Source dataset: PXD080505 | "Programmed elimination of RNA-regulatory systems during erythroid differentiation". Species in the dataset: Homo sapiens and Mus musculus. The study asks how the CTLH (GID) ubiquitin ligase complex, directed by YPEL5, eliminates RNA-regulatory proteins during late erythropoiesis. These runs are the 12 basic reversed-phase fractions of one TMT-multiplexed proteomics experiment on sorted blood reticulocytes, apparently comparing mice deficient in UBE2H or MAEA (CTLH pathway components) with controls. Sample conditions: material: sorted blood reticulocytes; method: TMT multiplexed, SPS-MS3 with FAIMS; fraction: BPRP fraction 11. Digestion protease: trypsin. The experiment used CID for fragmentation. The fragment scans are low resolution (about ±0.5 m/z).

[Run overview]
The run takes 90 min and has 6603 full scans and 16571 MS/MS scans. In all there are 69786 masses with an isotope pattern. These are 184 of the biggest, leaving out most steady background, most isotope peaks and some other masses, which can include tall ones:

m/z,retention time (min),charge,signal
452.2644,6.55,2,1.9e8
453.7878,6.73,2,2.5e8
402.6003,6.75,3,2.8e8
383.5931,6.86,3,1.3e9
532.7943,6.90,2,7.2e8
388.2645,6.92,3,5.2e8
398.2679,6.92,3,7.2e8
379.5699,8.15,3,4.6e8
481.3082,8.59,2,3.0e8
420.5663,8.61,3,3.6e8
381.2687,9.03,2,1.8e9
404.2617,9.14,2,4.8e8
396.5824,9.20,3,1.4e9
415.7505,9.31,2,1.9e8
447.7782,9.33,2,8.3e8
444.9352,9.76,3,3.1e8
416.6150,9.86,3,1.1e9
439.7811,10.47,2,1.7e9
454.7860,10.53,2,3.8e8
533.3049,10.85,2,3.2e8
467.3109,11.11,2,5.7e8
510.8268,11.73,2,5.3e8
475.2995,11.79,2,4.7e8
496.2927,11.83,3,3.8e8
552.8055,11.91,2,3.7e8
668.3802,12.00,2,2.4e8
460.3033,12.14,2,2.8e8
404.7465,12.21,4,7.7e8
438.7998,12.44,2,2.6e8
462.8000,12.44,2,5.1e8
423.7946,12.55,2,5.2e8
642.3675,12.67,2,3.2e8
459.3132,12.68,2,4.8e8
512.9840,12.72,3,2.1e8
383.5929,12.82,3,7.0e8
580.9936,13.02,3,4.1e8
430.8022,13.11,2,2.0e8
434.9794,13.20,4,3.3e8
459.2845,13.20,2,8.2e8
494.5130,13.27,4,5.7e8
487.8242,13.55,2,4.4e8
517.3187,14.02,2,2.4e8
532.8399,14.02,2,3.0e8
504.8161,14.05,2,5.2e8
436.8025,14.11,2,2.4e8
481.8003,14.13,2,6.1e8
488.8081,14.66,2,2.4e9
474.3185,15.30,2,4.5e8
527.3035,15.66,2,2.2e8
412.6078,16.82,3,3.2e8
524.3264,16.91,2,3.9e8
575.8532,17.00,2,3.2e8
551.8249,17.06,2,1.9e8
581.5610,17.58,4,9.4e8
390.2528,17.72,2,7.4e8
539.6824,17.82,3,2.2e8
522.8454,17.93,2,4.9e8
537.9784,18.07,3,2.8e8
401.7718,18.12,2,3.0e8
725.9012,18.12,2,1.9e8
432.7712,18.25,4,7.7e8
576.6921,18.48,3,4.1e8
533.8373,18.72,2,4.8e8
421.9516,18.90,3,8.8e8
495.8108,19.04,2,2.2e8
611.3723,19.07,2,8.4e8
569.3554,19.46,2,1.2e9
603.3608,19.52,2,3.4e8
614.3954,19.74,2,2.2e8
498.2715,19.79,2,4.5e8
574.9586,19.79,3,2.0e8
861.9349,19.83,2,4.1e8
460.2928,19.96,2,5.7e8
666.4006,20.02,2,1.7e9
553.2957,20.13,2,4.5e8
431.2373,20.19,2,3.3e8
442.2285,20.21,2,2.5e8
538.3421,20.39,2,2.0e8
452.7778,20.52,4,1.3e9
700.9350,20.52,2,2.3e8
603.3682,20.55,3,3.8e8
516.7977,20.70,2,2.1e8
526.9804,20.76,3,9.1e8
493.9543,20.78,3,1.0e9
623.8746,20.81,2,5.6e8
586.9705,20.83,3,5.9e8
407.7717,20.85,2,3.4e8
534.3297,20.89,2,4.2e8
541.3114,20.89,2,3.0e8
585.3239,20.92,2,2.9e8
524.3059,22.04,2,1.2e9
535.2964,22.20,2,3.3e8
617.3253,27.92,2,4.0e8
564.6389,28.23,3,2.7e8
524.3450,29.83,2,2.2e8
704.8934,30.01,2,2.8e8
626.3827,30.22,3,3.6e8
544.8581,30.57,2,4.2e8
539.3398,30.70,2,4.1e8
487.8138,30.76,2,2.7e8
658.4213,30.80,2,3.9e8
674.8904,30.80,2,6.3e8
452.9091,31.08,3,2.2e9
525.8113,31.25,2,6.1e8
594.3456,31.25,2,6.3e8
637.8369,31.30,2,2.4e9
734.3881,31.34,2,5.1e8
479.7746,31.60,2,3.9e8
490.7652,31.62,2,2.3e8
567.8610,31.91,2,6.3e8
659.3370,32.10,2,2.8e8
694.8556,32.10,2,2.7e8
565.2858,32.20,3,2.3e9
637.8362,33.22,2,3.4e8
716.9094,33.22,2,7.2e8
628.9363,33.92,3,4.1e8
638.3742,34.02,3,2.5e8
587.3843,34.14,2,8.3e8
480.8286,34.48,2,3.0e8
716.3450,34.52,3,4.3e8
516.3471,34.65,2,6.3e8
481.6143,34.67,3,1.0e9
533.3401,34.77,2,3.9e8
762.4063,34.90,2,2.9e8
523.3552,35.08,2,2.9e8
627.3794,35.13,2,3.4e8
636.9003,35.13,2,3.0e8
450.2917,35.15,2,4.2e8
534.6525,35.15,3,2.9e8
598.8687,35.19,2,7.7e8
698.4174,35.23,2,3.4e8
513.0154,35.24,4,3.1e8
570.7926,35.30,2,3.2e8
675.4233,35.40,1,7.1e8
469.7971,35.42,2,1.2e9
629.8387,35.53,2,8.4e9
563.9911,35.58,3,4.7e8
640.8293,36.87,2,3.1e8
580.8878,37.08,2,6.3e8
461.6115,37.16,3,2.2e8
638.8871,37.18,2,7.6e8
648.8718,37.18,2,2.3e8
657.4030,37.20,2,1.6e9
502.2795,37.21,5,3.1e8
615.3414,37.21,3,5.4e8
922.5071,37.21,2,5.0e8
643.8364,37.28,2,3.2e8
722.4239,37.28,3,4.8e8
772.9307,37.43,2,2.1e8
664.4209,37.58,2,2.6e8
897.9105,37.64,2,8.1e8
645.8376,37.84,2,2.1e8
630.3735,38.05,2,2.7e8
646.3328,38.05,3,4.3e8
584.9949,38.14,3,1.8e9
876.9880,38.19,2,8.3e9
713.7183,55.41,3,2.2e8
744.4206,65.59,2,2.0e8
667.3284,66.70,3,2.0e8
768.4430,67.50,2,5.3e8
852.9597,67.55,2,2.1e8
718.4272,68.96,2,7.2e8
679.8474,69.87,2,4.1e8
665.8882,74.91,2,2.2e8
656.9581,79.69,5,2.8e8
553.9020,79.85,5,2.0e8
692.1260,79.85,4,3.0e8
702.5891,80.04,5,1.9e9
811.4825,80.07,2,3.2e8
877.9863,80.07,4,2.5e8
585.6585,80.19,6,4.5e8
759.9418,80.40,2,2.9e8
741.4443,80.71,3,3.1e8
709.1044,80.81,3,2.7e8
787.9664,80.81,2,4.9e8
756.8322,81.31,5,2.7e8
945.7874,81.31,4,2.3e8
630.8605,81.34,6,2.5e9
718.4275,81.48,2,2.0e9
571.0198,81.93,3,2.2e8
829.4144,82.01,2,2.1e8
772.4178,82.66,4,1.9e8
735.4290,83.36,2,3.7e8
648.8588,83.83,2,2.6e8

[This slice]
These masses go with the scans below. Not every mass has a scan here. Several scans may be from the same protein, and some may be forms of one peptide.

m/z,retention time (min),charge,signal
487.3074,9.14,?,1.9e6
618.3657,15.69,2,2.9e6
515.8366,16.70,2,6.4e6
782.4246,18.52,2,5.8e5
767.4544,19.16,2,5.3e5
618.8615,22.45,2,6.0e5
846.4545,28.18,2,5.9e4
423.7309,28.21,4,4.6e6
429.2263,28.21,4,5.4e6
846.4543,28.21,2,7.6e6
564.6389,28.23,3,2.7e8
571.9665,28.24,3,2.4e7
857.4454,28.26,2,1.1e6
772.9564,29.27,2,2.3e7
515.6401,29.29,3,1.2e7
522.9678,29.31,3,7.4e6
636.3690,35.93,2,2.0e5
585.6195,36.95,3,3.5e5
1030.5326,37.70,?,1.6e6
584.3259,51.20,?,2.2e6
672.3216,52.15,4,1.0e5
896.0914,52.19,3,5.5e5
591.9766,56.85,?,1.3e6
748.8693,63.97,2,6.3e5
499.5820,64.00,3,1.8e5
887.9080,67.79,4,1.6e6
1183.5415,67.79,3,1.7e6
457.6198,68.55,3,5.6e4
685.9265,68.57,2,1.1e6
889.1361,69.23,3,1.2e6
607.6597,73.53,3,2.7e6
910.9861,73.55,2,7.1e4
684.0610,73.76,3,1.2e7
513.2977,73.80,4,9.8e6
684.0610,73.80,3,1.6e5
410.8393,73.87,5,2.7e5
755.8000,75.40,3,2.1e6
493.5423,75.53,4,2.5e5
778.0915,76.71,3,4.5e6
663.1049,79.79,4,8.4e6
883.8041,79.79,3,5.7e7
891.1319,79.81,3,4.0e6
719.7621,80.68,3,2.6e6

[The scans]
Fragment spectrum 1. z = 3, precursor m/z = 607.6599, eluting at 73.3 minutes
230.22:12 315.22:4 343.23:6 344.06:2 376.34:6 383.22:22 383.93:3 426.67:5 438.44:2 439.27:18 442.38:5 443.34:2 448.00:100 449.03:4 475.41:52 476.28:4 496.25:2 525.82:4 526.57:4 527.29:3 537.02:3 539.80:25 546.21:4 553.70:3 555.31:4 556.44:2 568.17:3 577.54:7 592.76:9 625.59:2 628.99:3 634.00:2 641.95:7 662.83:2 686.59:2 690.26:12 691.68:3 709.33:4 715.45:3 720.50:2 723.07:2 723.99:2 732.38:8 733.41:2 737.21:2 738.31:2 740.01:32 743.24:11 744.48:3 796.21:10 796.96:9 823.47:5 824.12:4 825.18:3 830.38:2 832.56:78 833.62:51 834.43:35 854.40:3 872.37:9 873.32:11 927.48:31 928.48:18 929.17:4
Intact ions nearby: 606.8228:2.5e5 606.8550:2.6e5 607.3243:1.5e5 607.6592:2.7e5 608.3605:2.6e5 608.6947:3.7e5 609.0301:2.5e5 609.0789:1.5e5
Labelled peaks:
  376.34 y1 +K(tmt)
  743.24 y4 +GFY
  448.00 y5++ +E(na)
  553.70 y7++ +PD
  690.26 y9++ +IC(cam)
  740.01 y10++ +V
  343.23 b1 +(tmt)-L
  442.38 b2 +V
  555.31 b3 +I
  715.45 b4 +C(cam)
  927.48 b6 +PD
  539.80 b7++ +E(na)
  315.22 a1
  928.48 b6 isotope
Proposed peptide: (tmt)-LVIC(cam)PDEGFYK(tmt), carrying a sodium ion in place of a proton (+21.982 Da) at an undetermined site
Posterior probability: 90%

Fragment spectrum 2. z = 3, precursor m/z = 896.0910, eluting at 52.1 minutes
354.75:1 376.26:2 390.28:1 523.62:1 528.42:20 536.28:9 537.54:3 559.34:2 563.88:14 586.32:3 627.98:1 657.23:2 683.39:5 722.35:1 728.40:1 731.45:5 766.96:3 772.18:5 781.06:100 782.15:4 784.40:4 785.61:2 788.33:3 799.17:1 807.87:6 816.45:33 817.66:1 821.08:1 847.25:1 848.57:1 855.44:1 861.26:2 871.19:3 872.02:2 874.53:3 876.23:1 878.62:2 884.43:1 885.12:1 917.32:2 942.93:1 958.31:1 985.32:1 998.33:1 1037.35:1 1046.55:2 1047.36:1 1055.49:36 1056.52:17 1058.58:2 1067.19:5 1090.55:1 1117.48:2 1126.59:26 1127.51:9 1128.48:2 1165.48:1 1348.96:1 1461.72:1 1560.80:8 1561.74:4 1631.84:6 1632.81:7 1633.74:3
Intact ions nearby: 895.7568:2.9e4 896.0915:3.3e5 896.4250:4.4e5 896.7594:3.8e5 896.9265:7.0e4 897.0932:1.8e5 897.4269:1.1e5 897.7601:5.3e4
Labelled peaks:
  536.28 y2 +C(cam)K(tmt)
  683.39 y3 +F
  784.40 y4 +T
  1055.49 y7 +PSS
  528.42 y7++
  1126.59 y8 +A
  563.88 y8++
  586.32 b3 +(tmt)-C(cam)PV
  788.33 b5 +AM
  1046.55 b7 +EE
  731.45 b11++
  1560.80 b12 +V
  781.06 b12++
  1631.84 b13 +A
  816.45 b13++
  1067.19 b18-H2O++
  1047.36 b7 isotope
  1056.52 y7 isotope
  1127.51 y8 isotope
  1561.74 b12 isotope
  1632.81 b13 isotope
Proposed peptide: (tmt)-C(cam)PVAMEEADDNVAPSSTFC(cam)K(tmt)
Posterior probability: 99%

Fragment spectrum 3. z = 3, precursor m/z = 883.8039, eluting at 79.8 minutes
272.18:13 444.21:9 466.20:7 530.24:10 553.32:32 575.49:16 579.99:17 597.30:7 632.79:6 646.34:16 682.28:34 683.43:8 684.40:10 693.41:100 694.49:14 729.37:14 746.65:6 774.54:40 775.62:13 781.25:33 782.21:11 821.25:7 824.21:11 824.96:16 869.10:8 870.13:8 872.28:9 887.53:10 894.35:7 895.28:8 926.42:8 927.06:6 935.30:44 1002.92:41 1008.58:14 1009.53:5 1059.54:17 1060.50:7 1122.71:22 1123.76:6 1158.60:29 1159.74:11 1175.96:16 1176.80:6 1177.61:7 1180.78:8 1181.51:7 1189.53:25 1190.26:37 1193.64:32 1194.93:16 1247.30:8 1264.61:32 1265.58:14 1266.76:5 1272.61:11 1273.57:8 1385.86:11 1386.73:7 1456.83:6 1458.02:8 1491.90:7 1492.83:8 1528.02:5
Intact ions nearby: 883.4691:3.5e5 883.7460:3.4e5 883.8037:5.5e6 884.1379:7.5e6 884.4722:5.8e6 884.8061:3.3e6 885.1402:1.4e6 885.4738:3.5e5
Labelled peaks:
  272.18 y2 +PR
  466.20 y4 +GH
  553.32 y5 +S
  682.28 y6 +E
  781.25 y7 +V
  894.35 y8 +L
  1008.58 y9 +N
  1122.71 y10 +N
  1193.64 y11 +A
  597.30 y11++
  1264.61 y12 +A
  632.79 y12++
  1491.90 y14 +NL
  746.65 y14++
  824.21 y16++ +GV
  1002.92 y19++ +QID
  444.21 b2 +(tmt)-TL
  575.49 b3 +M
  646.34 b4 +A
  774.54 b5 +Q
  887.53 b6 +I
  1059.54 b8 +DG
  1158.60 b9 +V
  579.99 b9++
  1272.61 b10 +N
  1385.86 b11 +L
  693.41 b11++
  1456.83 b12 +A
  729.37 b12++
  1528.02 b13 +A
  935.30 b16++ +NNL
  1189.53 b21++
  684.40 b11-H2O++
  1180.78 b21-H2O++
  683.43 y6 isotope
  775.62 b5 isotope
  782.21 y7 isotope
  1009.53 y9 isotope
  1060.50 b8 isotope
  1123.76 y10 isotope
  1159.74 b9 isotope
  1265.58 y12 isotope
  1273.57 b10 isotope
  1386.73 b11 isotope
Proposed peptide: (tmt)-TLMAQIDGVNLAANNLVESGHPR
Posterior probability: 99%

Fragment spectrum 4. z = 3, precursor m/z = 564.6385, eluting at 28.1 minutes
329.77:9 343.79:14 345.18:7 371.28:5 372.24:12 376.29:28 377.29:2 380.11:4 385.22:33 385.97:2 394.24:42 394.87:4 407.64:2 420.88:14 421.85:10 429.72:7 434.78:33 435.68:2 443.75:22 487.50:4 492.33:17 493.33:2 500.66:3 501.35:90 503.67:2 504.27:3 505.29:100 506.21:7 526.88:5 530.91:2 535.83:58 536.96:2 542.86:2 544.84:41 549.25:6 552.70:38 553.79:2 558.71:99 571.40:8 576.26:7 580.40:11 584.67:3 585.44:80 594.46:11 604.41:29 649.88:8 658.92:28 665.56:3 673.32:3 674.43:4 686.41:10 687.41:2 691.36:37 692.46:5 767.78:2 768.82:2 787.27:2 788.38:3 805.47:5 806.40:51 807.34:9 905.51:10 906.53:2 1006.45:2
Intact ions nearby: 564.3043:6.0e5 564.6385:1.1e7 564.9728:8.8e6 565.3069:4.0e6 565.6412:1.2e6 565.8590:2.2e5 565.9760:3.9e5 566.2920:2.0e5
Labelled peaks:
  376.29 y1 +K(tmt)
  505.29 y2 +E
  604.41 y3 +V
  691.36 y4 +S
  806.40 y5 +D
  905.51 y6 +V
  345.18 b1 +(tmt)-D
  549.25 b3 +FG
  686.41 b4 +H
  343.79 b4++
  394.24 b5++ +T
  443.75 b6++ +V
  501.35 b7++ +D
  544.84 b8++ +S
  594.46 b9++ +V
  658.92 b10++ +E
  673.32 y4-H2O
  385.22 b5-H2O++
  434.78 b6-H2O++
  535.83 b8-H2O++
  585.44 b9-H2O++
  649.88 b10-H2O++
  492.33 b2 or b7-H2O++
  558.71 precursor-H2O+++
  377.29 y1 isotope
  506.21 y2 isotope
  687.41 b4 isotope
  692.46 y4 isotope
  807.34 y5 isotope
  906.53 y6 isotope
Proposed peptide: (tmt)-DFGHTVDSVEK(tmt)
Posterior probability: 99%

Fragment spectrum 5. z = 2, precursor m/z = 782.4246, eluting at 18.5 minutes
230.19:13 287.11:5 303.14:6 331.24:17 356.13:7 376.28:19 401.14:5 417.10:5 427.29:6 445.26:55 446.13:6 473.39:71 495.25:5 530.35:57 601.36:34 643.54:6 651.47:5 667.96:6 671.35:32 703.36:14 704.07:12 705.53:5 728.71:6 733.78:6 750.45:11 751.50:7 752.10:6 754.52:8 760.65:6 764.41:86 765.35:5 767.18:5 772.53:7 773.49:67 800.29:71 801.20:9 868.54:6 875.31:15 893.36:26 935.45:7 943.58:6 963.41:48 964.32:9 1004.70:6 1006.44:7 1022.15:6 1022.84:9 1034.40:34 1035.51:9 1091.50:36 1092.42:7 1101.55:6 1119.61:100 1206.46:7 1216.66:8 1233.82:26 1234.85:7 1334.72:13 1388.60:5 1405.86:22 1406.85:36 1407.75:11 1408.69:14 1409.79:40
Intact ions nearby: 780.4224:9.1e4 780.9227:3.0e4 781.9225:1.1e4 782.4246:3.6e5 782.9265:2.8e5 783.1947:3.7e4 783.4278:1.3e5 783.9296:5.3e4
Labelled peaks:
  376.28 y1 +K(tmt)
  473.39 y2 +P
  530.35 y3 +G
  601.36 y4 +A
  764.41 y5 +Y
  893.36 y6 +E
  1119.61 y8 +PE
  1233.82 y9 +N
  331.24 b1 +(tmt)-T
  445.26 b2 +N
  671.35 b4 +PE
  800.29 b5 +E
  963.41 b6 +Y
  1034.40 b7 +A
  1091.50 b8 +G
  1101.55 y8-H2O
  1216.66 y9-NH3
  427.29 b2-H2O
  303.14 a1
  935.45 a6
  1006.44 a7
  773.49 precursor-H2O++
  446.13 b2 isotope
  765.35 y5 isotope
  801.20 b5 isotope
  964.32 b6 isotope
  1035.51 b7 isotope
  1092.42 b8 isotope
  1234.85 y9 isotope
Proposed peptide: (tmt)-TNPEEYAGPK(tmt)
Posterior probability: 99%

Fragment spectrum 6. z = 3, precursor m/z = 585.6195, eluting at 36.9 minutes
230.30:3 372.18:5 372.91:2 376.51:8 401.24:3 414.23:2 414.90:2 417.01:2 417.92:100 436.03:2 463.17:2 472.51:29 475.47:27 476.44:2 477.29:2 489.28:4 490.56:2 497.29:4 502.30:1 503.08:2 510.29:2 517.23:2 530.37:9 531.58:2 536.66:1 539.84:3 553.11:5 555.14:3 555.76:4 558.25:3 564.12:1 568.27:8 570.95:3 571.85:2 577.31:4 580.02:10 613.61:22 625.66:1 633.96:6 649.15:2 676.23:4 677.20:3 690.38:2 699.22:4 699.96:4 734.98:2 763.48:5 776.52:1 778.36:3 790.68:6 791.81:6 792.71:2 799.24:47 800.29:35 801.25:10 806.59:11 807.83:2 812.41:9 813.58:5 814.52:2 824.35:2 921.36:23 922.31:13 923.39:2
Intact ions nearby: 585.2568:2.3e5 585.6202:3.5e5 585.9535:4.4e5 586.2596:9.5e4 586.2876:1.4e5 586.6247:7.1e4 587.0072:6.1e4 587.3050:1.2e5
Labelled peaks:
  376.51 y1 +K(tmt)
  812.41 y4 +YC(cam)L
  475.47 y5++ +D(na)
  539.84 y6++ +E
  613.61 y7++ +F
  401.24 b2 +(tmt)-GN
  530.37 b3 +E
  806.59 b5 +FE
  633.96 b8++ +D(na)YC(cam)
  690.38 b9++ +L
  472.51 b6++ or y2-NH3
  580.02 precursor-H2O+++
  813.58 y4 isotope
Proposed peptide: (tmt)-GNEFEDYC(cam)LK(tmt) with a sodium ion in place of a proton (+21.982 Da) (unlocalised)
Posterior probability: 90%

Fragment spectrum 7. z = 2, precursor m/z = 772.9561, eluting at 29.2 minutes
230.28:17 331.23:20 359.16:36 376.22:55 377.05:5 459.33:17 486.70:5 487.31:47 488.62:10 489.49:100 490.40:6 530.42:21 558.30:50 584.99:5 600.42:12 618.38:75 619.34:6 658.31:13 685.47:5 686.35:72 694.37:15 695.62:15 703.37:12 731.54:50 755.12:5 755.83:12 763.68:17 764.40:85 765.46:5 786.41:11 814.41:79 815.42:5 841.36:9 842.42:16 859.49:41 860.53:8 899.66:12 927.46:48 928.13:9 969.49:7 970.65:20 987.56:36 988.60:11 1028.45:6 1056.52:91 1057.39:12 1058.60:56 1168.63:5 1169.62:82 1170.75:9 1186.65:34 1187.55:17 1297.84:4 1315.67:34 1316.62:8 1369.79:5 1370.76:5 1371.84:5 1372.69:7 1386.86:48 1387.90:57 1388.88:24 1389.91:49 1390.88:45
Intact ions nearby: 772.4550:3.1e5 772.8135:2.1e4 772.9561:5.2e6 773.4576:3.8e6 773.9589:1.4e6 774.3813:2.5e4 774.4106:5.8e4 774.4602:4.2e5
Labelled peaks:
  376.22 y1 +K(tmt)
  489.49 y2 +L
  618.38 y3 +E
  731.54 y4 +I
  859.49 y5 +Q
  987.56 y6 +Q
  1058.60 y7 +A
  1186.65 y8 +Q
  359.16 b1 +(tmt)-E
  487.31 b2 +Q
  558.30 b3 +A
  686.35 b4 +Q
  814.41 b5 +Q
  927.46 b6 +I
  1056.52 b7 +E
  1169.62 b8 +L
  600.42 y3-H2O
  842.42 y5-NH3
  969.49 y6-H2O
  1168.63 y8-H2O
  584.99 y8-H2O++
  331.23 a1
  459.33 a2
  658.31 a4
  786.41 a5
  1028.45 a7
  764.40 precursor-H2O++
  377.05 y1 isotope
  490.40 y2 isotope
  619.34 y3 isotope
  815.42 b5 isotope
  860.53 y5 isotope
  988.60 y6 isotope
  1057.39 b7 isotope
  1170.75 b8 isotope
  1187.55 y8 isotope
Proposed peptide: (tmt)-EQAQQIELK(tmt)
Posterior probability: 99%

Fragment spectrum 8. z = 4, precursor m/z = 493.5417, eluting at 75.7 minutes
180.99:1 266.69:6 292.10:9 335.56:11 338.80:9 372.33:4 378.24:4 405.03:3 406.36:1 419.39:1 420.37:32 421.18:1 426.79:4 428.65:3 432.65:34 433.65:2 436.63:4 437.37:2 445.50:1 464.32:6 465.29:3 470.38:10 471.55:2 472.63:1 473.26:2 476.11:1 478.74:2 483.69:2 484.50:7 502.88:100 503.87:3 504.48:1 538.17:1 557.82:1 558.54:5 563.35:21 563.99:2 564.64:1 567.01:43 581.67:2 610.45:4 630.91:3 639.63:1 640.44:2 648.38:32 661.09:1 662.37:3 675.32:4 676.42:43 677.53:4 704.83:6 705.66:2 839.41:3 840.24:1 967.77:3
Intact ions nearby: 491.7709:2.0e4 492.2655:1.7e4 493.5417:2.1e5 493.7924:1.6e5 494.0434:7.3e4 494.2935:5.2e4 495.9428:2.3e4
Labelled peaks:
  266.69 y2++ +K(tmt)R
  502.88 y6++
  335.56 y6+++
  567.01 y7++ +Q
  648.38 y8++ +Y
  432.65 y8+++
  704.83 y9++ +L
  470.38 y9+++
  464.32 b2 +(tmt)-YA
  563.35 b3 +V
  676.42 b4 +L
  338.80 b4++
  839.41 b5 +Y
  420.37 b5++
  967.77 b6 +Q
  484.50 b6++
  677.53 b4 isotope
  840.24 b5 isotope
Proposed peptide: (tmt)-YAVLYQPLFDK(tmt)R
Posterior probability: 99%

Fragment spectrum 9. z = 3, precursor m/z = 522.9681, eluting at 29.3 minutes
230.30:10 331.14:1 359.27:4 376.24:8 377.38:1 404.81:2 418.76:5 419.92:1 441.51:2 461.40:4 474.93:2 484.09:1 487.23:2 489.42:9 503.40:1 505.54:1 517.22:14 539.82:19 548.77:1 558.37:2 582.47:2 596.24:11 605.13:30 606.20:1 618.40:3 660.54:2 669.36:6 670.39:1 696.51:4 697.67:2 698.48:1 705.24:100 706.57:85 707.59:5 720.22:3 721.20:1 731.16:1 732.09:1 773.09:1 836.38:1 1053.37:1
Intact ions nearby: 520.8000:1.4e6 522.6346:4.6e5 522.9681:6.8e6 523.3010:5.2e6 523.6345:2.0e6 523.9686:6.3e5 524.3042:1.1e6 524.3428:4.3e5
Labelled peaks: nothing assigned
Proposed peptide: unknown

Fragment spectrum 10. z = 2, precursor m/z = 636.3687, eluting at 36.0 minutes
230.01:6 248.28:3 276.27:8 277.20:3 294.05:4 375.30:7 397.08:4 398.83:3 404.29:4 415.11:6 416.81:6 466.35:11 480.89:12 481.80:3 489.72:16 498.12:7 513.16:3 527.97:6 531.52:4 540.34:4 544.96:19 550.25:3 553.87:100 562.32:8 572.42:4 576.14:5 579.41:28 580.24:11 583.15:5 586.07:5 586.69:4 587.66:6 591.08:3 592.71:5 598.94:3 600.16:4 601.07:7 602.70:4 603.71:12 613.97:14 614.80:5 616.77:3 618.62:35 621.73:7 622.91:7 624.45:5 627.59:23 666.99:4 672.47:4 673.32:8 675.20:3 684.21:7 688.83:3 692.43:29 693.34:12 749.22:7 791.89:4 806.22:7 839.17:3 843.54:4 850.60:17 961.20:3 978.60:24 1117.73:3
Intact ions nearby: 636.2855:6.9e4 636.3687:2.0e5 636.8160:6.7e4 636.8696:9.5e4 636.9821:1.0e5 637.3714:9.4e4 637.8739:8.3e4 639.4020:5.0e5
Labelled peaks:
  294.05 y2 +QF
  580.24 y5 +GTQ
  693.34 y6 +L
  466.35 b2 +(tmt)-HV
  579.41 b3 +I
  692.43 b4 +L
  850.60 b6 +GT
  978.60 b7 +Q
  489.72 b7++
  553.87 b8++ +Q
  480.89 b7-H2O++
  544.96 b8-H2O++
  562.32 b3-NH3 or y5-H2O
  627.59 precursor-H2O++
Proposed peptide: (tmt)-HVILGTQQF
Posterior probability: 99%

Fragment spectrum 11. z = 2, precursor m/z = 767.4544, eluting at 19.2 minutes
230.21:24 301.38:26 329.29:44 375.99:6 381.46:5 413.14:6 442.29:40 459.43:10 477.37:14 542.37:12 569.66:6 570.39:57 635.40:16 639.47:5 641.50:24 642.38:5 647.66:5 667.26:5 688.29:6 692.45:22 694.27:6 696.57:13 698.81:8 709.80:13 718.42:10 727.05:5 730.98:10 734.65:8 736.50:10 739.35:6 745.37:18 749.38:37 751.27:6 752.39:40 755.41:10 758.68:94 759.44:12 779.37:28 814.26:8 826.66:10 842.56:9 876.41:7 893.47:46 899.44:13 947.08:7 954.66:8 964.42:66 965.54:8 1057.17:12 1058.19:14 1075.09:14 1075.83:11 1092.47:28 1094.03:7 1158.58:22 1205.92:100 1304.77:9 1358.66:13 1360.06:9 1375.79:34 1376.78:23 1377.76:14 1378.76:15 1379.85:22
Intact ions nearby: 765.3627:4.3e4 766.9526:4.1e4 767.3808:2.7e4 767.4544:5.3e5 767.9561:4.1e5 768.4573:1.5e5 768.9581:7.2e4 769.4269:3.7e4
Labelled peaks:
  477.37 y2 +TK(tmt)
  635.40 y4 +SA
  692.45 y5 +G
  779.37 y6 +S
  893.47 y7 +N
  964.42 y8 +A
  1092.47 y9 +Q
  1205.92 y10 +L
  329.29 b1 +(tmt)-V
  442.29 b2 +L
  570.39 b3 +Q
  641.50 b4 +A
  755.41 b5 +N
  842.56 b6 +S
  899.44 b7 +G
  1158.58 b10 +SAT
  381.46 y6-H2O++
  876.41 y7-NH3
  301.38 a1
  542.37 a3
  758.68 precursor-H2O++
  642.38 b4 isotope
  965.54 y8 isotope
Proposed peptide: (tmt)-VLQANSGSATK(tmt)
Posterior probability: 99%

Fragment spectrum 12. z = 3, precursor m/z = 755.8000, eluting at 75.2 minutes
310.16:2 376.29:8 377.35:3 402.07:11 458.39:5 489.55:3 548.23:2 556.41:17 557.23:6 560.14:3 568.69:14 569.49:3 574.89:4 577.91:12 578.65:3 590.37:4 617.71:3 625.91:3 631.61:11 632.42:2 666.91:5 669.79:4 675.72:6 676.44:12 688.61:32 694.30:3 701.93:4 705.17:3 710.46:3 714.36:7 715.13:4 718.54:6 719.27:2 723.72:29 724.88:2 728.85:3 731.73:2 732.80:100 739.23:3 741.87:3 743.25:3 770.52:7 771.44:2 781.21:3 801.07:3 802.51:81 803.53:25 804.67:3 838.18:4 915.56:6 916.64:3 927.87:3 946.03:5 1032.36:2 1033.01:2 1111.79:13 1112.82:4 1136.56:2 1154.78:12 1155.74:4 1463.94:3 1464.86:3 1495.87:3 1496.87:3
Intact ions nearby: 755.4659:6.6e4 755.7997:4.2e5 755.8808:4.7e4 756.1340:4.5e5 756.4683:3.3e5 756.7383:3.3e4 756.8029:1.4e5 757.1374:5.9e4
Labelled peaks:
  376.29 y1 +K(tmt)
  590.37 y3 +TI
  802.51 y5 +PD
  402.07 y5++
  915.56 y6 +I
  458.39 y6++
  1111.79 y8 +PV
  556.41 y8++
  1495.87 y12
  1032.36 y15++ +PLK(tmt)
  688.61 y15+++
  770.52 b5
  1154.78 b9
  577.91 b9++
  1463.94 b12 +PVI
  732.80 b12++
  781.21 b13++ +P
  568.69 b9-H2O++
  723.72 b12-H2O++
  771.44 b5 isotope
  803.53 y5 isotope
  916.64 y6 isotope
  1112.82 y8 isotope
  1155.74 b9 isotope
  1464.86 b12 isotope
  1496.87 y12 isotope
Proposed peptide: TTPLK(tmt)PSSLPVIPDTIK(tmt)
Posterior probability: 99%

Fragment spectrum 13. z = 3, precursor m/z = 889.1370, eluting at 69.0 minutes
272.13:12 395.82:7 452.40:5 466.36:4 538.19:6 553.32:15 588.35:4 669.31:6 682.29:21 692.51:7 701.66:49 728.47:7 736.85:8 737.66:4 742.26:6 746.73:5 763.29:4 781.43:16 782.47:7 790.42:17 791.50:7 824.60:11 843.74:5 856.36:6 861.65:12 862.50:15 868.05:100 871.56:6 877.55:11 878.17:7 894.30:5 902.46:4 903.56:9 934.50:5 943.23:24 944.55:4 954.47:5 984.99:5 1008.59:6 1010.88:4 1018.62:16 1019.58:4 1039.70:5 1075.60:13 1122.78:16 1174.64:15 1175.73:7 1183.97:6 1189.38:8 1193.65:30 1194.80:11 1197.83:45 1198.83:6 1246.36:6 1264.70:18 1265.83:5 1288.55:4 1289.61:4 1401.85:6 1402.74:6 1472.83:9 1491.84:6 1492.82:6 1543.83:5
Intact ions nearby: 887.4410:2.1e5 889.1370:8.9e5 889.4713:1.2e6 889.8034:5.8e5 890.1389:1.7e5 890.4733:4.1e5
Compared with scan 3, this peptide measures about 16.00 Da heavier. The peaks in common include scan 3's y6, y7, y9, y10, y11, y12, y14 and y16++. Shifted by that mass: that scan's b5 to 790.42, b6 to 903.56, b8 to 1075.60, b9 to 1174.64, b11 to 1401.85.
Labelled peaks:
  272.13 y2 +PR
  466.36 y4 +GH
  553.32 y5 +S
  682.29 y6 +E
  781.43 y7 +V
  1008.59 y9 +NL
  1122.78 y10 +N
  1193.65 y11 +A
  1264.70 y12 +A
  1491.84 y14 +NL
  824.60 y16++ +GV
  790.42 b5
  903.56 b6 +I
  1018.62 b7 +D
  1075.60 b8 +G
  1174.64 b9 +V
  1401.85 b11 +NL
  701.66 b11++
  1472.83 b12 +A
  736.85 b12++
  1543.83 b13 +A
  943.23 b16++ +NNL
  1197.83 b21++
  1246.36 b22++ +P
  877.55 b15-H2O++ or y8-NH3
  782.47 y7 isotope
  791.50 b5 isotope
  1019.58 b7 isotope
  1175.73 b9 isotope
  1194.80 y11 isotope
  1265.83 y12 isotope
  1402.74 b11 isotope
  1492.82 y14 isotope
Proposed peptide: (tmt)-TLM(ox)AQIDGVNLAANNLVESGHPR
Posterior probability: 99%

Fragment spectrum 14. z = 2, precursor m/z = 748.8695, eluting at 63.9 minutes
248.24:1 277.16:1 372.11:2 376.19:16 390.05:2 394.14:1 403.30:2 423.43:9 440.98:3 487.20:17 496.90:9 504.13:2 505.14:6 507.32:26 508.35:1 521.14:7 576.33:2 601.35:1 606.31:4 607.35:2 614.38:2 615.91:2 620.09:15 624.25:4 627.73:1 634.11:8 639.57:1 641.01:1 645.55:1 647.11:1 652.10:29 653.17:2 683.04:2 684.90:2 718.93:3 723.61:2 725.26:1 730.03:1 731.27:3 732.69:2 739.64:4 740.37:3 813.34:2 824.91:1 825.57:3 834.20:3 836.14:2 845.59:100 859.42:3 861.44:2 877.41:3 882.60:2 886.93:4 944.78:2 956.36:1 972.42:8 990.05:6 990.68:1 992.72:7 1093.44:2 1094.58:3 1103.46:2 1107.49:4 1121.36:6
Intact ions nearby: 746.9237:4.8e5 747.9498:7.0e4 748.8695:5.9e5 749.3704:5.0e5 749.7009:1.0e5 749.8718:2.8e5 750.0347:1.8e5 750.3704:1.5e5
Labelled peaks:
  376.19 y1 +K(tmt)
  507.32 y2 +M
  845.59 y5 +PQL
  423.43 y5++
  496.90 y6++ +F
  1107.49 y7 +D
  390.05 b3 +EEM
  505.14 b4 +D
  652.10 b5 +F
  877.41 b7 +PQ
  1121.36 b9 +LM
  372.11 b3-H2O
  487.20 b4-H2O
  634.11 b5-H2O
  972.42 b8-H2O
  1103.46 b9-H2O
  624.25 a5
  620.09 y3 or y8++
  508.35 y2 isotope
  653.17 b5 isotope
Proposed peptide: EEMDFPQLMK(tmt)
Posterior probability: 99%

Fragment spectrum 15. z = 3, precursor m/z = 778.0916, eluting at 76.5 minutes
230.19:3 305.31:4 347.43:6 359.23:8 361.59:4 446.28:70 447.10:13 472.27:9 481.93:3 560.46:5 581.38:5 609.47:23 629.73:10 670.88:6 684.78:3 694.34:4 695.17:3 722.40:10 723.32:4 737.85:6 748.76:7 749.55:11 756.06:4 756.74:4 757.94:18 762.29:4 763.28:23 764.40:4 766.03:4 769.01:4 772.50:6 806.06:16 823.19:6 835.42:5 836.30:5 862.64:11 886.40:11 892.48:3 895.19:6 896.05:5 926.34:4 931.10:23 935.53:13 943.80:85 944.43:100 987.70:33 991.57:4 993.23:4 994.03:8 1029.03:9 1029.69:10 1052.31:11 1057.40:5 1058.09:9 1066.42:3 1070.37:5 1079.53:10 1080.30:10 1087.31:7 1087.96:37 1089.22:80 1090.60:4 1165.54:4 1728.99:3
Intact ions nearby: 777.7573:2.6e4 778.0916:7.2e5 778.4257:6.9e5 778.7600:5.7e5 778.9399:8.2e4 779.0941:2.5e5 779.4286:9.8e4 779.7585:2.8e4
Labelled peaks: nothing assigned
Proposed peptide: none found

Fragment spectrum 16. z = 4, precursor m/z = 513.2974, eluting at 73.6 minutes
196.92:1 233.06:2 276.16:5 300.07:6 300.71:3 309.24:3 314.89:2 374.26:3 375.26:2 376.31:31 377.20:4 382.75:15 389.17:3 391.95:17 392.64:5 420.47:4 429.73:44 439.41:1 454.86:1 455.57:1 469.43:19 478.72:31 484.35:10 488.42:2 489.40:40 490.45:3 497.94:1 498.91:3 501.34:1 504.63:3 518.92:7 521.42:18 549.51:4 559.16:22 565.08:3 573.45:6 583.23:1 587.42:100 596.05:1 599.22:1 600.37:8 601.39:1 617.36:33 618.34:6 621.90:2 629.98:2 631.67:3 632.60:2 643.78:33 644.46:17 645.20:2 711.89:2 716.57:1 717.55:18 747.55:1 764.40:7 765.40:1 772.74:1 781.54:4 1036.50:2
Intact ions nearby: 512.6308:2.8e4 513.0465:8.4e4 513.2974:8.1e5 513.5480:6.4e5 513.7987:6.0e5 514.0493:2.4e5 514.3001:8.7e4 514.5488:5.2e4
Labelled peaks:
  376.31 y1 +K(tmt)
  489.40 y2 +L
  617.36 y3 +Q
  309.24 y3++
  764.40 y4 +F
  382.75 y4++
  518.92 b6++
  587.42 b7++ +H
  391.95 b7+++
  643.78 b8++ +L
  429.73 b8+++
  717.55 b9++ +F
  478.72 b9+++
  781.54 b10++ +Q
  521.42 b10+++
  559.16 b11+++ +L
  600.37 a3 or y3-NH3
  377.20 y1 isotope
  490.45 y2 isotope
  618.34 y3 isotope
  765.40 y4 isotope
Proposed peptide: (tmt)-RLENMYHLFQLK(tmt)
Posterior probability: 99%

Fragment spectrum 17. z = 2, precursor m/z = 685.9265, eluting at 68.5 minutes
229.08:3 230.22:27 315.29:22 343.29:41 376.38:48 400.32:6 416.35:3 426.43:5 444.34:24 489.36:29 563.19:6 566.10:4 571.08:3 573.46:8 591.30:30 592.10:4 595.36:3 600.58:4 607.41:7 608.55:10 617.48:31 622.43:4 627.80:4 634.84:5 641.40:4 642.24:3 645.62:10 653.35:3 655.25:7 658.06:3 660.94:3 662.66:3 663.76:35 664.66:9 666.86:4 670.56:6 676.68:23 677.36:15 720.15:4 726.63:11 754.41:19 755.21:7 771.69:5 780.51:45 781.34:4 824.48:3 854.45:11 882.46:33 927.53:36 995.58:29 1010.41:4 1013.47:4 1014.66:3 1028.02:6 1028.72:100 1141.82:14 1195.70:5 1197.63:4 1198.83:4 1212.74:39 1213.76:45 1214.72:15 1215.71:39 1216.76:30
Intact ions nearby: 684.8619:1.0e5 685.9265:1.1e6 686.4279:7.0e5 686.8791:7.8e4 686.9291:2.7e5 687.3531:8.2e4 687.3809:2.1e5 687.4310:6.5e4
Labelled peaks:
  376.38 y1 +K(tmt)
  489.36 y2 +L
  617.48 y3 +Q
  780.51 y4 +Y
  927.53 y5 +F
  1028.72 y6 +T
  343.29 b1 +(tmt)-L
  444.34 b2 +T
  591.30 b3 +F
  754.41 b4 +Y
  882.46 b5 +Q
  995.58 b6 +L
  426.43 b2-H2O
  573.46 b3-H2O
  315.29 a1
  416.35 a2
  854.45 a5
  755.21 b4 isotope
  781.34 y4 isotope
Proposed peptide: (tmt)-LTFYQLK(tmt)
Posterior probability: 99%

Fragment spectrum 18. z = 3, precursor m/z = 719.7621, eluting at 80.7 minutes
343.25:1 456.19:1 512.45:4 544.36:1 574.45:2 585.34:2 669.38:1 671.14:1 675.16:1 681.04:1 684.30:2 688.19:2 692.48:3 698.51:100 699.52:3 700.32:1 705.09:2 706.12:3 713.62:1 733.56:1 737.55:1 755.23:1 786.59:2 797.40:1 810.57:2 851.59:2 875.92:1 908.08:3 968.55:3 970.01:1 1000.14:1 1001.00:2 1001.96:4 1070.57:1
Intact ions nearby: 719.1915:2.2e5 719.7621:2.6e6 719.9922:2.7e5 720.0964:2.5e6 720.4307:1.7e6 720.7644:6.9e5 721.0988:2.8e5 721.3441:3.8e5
Labelled peaks:
  908.08 y14++
  585.34 b3 +(tmt)-LLE
  684.30 b4 +V
Proposed peptide: (tmt)-LLEVLSGEM(ox)LPRPTK(tmt)
Posterior probability: 90%

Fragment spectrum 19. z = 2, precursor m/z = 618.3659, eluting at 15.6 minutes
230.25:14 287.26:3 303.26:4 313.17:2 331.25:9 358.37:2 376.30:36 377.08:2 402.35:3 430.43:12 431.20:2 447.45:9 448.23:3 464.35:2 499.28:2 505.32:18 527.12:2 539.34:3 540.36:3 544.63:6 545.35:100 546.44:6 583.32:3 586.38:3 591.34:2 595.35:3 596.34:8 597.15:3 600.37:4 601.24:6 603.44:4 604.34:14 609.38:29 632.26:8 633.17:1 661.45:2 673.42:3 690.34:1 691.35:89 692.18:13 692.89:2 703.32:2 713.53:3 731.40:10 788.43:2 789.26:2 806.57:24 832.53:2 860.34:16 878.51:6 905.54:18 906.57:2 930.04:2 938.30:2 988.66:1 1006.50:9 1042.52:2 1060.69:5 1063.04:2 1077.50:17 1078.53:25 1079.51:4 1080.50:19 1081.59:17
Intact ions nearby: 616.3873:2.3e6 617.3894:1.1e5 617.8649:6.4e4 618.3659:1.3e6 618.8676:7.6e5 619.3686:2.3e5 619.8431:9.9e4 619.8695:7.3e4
Compared with scan 4, the neutral mass is about 456.18 Da lighter. Shared peaks include that scan's y1, y2, y3, y4, y5 and y6.
Labelled peaks:
  376.30 y1 +K(tmt)
  505.32 y2 +E
  604.34 y3 +V
  691.35 y4 +S
  806.57 y5 +D
  905.54 y6 +V
  331.25 b1 +(tmt)-T
  430.43 b2 +V
  545.35 b3 +D
  632.26 b4 +S
  731.40 b5 +V
  860.34 b6 +E
  586.38 y3-H2O
  673.42 y4-H2O
  788.43 y5-H2O
  713.53 b5-H2O
  303.26 a1
  402.35 a2
  609.38 precursor-H2O++
  546.44 b3 isotope
  633.17 b4 isotope
  692.18 y4 isotope
  906.57 y6 isotope
Proposed peptide: (tmt)-TVDSVEK(tmt)
Posterior probability: 99%

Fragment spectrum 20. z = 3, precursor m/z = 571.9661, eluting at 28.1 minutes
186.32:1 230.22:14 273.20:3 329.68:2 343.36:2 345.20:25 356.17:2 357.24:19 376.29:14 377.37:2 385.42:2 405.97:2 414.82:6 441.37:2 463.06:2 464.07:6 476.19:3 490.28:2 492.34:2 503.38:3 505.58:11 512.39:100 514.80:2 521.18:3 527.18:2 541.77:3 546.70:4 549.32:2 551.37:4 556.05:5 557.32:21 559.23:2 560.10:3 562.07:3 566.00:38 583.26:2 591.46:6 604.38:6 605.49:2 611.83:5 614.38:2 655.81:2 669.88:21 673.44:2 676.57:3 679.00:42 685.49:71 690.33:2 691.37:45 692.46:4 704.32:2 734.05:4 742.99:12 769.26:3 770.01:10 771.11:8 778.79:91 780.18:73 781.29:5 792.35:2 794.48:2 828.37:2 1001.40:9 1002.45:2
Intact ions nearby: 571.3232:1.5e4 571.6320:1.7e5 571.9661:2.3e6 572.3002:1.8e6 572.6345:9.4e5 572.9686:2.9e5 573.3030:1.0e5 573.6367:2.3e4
Against scan 4, this peptide measures about 21.98 Da heavier. The peaks in common include scan 4's b1, b3, y1, y3 and y4. Moved by the same mass, divided by the ion's charge: scan 4's b7++ to 512.39, b10++ to 669.88, y5 to 828.37.
Labelled peaks:
  376.29 y1 +K(tmt)
  604.38 y3 +VE
  691.37 y4 +S
  828.37 y5 +D(na)
  414.82 y5++
  514.80 y7++ +TV
  583.26 y8++ +H
  611.83 y9++ +G
  685.49 y10++ +F
  345.20 b1 +(tmt)-D
  549.32 b3 +FG
  512.39 b7++
  669.88 b10++ +SVE
  673.44 y4-H2O
  566.00 precursor-H2O+++
  377.37 y1 isotope
  605.49 y3 isotope
  692.46 y4 isotope
Proposed peptide: (tmt)-DFGHTVDSVEK(tmt) plus a sodium ion in place of a proton (+21.982 Da), site not determined
Posterior probability: 90%

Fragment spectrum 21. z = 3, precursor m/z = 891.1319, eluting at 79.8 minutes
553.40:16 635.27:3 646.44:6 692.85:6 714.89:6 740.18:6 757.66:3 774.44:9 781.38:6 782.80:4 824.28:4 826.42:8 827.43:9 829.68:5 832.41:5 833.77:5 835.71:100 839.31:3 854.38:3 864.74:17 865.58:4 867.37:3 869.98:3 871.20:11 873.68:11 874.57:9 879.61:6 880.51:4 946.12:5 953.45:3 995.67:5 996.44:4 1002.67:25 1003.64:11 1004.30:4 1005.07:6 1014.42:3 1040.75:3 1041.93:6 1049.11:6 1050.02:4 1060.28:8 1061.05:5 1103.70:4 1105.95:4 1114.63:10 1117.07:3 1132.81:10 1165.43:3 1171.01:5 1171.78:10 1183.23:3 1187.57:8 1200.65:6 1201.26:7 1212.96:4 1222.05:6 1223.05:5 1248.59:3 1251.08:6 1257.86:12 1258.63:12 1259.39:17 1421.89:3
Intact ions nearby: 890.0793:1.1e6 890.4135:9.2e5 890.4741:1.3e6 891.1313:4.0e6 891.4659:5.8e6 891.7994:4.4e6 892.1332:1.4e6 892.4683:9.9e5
Labelled peaks:
  553.40 y5
  835.71 y16++
  1049.11 y20++
  1114.63 y21++ +M
  646.44 b4
  774.44 b5 +Q
  1002.67 b7 +ID
  1060.28 b18++
  1103.70 b19++ +S
  826.42 y16-H2O++
  1003.64 b7 isotope
Proposed peptide: (tmt)-TLMAQIDGVNLAANNLVESGHPR + a sodium ion in place of a proton (+21.982 Da) (site open)
Posterior probability: 40%

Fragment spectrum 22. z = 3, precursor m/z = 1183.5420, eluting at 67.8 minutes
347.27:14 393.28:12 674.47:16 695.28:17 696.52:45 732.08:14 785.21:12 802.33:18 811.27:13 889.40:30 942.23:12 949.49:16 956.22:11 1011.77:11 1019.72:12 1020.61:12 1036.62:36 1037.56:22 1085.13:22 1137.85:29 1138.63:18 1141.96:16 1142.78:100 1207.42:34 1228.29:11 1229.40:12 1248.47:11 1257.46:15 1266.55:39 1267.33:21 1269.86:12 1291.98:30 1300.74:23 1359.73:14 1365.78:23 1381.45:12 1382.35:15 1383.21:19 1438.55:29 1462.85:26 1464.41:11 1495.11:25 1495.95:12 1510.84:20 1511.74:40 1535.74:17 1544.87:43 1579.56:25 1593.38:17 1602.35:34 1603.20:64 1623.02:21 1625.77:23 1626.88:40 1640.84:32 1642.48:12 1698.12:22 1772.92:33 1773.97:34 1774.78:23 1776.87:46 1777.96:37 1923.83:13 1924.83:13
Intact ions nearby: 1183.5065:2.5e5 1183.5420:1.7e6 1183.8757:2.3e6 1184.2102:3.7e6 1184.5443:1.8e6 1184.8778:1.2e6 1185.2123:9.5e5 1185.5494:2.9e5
Labelled peaks:
  347.27 y3 +TAR
  674.47 y6 +LVD
  949.49 y8 +FQ
  1036.62 y9 +S
  1266.55 y11 +ET
  1510.84 y13 +ED
  1776.87 y15 +HE
  889.40 y15++
  1923.83 y16 +F
  393.28 b1 +(tmt)-Y
  695.28 b4 +SSQ
  1462.85 b12
  732.08 b12++
  1625.77 b13 +Y
  1772.92 b14 +F
  1141.96 b18++
  1257.46 b20++ +ET
  1300.74 b21++ +S
  1438.55 b23++ +FQ
  1495.11 b24++ +L
  696.52 y17+++ or b11++
  1037.56 y9 isotope
  1773.97 b14 isotope
  1777.96 y15 isotope
  1924.83 y16 isotope
Proposed peptide: (tmt)-YSSQFGGGSQYAYFHEEDETSFQLVDTAR
Posterior probability: 99%

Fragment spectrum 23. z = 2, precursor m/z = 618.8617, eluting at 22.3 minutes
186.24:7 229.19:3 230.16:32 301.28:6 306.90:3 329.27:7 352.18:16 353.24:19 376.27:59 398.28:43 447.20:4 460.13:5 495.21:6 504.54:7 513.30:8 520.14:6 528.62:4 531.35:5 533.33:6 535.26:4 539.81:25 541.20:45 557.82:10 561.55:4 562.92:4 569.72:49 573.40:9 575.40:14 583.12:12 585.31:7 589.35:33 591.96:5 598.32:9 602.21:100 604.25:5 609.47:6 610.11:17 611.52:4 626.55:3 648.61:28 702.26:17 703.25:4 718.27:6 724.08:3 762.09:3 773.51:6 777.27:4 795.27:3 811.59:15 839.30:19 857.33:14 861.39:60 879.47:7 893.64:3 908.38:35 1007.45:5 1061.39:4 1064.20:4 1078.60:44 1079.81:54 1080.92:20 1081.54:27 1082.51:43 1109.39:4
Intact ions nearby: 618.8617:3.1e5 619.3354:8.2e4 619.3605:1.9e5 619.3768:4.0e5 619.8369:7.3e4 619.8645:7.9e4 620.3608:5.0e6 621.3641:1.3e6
Labelled peaks: nothing assigned
Proposed peptide: no confident match

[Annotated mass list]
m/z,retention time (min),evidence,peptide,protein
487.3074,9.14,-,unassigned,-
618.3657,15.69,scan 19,(tmt)-TVDSVEK(tmt),Sptb (or a close relative)
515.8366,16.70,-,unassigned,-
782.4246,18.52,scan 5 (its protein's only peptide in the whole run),(tmt)-TNPEEYAGPK(tmt),Pdia2 (rests on one peptide)
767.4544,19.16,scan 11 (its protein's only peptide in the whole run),(tmt)-VLQANSGSATK(tmt),Marf1 (rests on one peptide)
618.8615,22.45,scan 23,unassigned,-
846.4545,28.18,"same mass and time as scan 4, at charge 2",(tmt)-DFGHTVDSVEK(tmt),Sptb
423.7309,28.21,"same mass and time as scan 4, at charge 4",(tmt)-DFGHTVDSVEK(tmt),Sptb
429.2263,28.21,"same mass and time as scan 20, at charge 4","(tmt)-DFGHTVDSVEK(tmt) and a sodium ion in place of a proton (+21.982 Da), position not fixed by the fragments",Sptb
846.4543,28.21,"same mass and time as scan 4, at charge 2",(tmt)-DFGHTVDSVEK(tmt),Sptb
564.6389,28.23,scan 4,(tmt)-DFGHTVDSVEK(tmt),Sptb
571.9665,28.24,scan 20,"(tmt)-DFGHTVDSVEK(tmt) and a sodium ion in place of a proton (+21.982 Da), position not fixed by the fragments",Sptb
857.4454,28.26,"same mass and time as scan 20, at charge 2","(tmt)-DFGHTVDSVEK(tmt) and a sodium ion in place of a proton (+21.982 Da), position not fixed by the fragments",Sptb
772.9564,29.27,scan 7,(tmt)-EQAQQIELK(tmt),Pitrm1
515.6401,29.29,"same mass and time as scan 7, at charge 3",(tmt)-EQAQQIELK(tmt),Pitrm1
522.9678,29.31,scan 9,unassigned,-
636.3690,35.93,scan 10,(tmt)-HVILGTQQF,Eif3d
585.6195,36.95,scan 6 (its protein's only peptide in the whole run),"(tmt)-GNEFEDYC(cam)LK(tmt), carrying a sodium ion in place of a proton (+21.982 Da) at an undetermined site",Ddx6 (rests on one peptide)
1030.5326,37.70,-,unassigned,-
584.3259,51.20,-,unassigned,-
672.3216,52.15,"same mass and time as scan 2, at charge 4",(tmt)-C(cam)PVAMEEADDNVAPSSTFC(cam)K(tmt),Arrb1
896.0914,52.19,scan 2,(tmt)-C(cam)PVAMEEADDNVAPSSTFC(cam)K(tmt),Arrb1
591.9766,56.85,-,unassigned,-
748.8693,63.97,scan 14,EEMDFPQLMK(tmt),Eif3d
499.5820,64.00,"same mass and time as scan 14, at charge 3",EEMDFPQLMK(tmt),Eif3d
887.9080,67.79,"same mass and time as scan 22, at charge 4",(tmt)-YSSQFGGGSQYAYFHEEDETSFQLVDTAR,Eif3d
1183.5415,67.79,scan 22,(tmt)-YSSQFGGGSQYAYFHEEDETSFQLVDTAR,Eif3d
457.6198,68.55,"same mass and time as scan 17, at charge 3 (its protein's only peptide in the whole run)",(tmt)-LTFYQLK(tmt),Sh3tc2 (rests on one peptide)
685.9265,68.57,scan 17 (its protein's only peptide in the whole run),(tmt)-LTFYQLK(tmt),Sh3tc2 (rests on one peptide)
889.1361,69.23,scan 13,(tmt)-TLM(ox)AQIDGVNLAANNLVESGHPR,Sptb
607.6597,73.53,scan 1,"(tmt)-LVIC(cam)PDEGFYK(tmt), carrying a sodium ion in place of a proton (+21.982 Da) at an undetermined site",Ube2m
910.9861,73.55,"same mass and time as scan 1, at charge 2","(tmt)-LVIC(cam)PDEGFYK(tmt), carrying a sodium ion in place of a proton (+21.982 Da) at an undetermined site",Ube2m
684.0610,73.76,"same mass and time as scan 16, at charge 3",(tmt)-RLENMYHLFQLK(tmt),Sptb
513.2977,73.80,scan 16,(tmt)-RLENMYHLFQLK(tmt),Sptb
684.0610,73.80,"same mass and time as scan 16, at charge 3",(tmt)-RLENMYHLFQLK(tmt),Sptb
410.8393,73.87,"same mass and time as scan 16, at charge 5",(tmt)-RLENMYHLFQLK(tmt),Sptb
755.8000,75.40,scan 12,TTPLK(tmt)PSSLPVIPDTIK(tmt),Huwe1
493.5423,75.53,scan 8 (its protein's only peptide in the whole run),(tmt)-YAVLYQPLFDK(tmt)R,Nap1l1 (rests on one peptide)
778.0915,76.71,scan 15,unassigned,-
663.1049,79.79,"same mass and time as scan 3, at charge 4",(tmt)-TLMAQIDGVNLAANNLVESGHPR,Sptb
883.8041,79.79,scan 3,(tmt)-TLMAQIDGVNLAANNLVESGHPR,Sptb
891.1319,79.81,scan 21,(tmt)-TLMAQIDGVNLAANNLVESGHPR + a sodium ion in place of a proton (+21.982 Da) (site open) (only a guess),"Sptb, if the peptide is right"
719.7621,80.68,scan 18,(tmt)-LLEVLSGEM(ox)LPRPTK(tmt),Sptb

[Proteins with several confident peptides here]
- Scans 3, 4, 13, 16, 18, 19 and 20: 5 peptides of Spectrin beta chain, erythrocytic (Sptb, P15508). These scans cover residues 91-105, 891-913, 1677-1688 and 2027-2037 of its 2128 residues. 1 of the peptides could also come from a close relative. Scan 21 may belong here too.
- Scans 10, 14 and 22: 3 peptides of Eukaryotic translation initiation factor 3 subunit D (Eif3d, O70194). These scans cover residues 59-87, 172-181 and 463-471 of its 548 residues.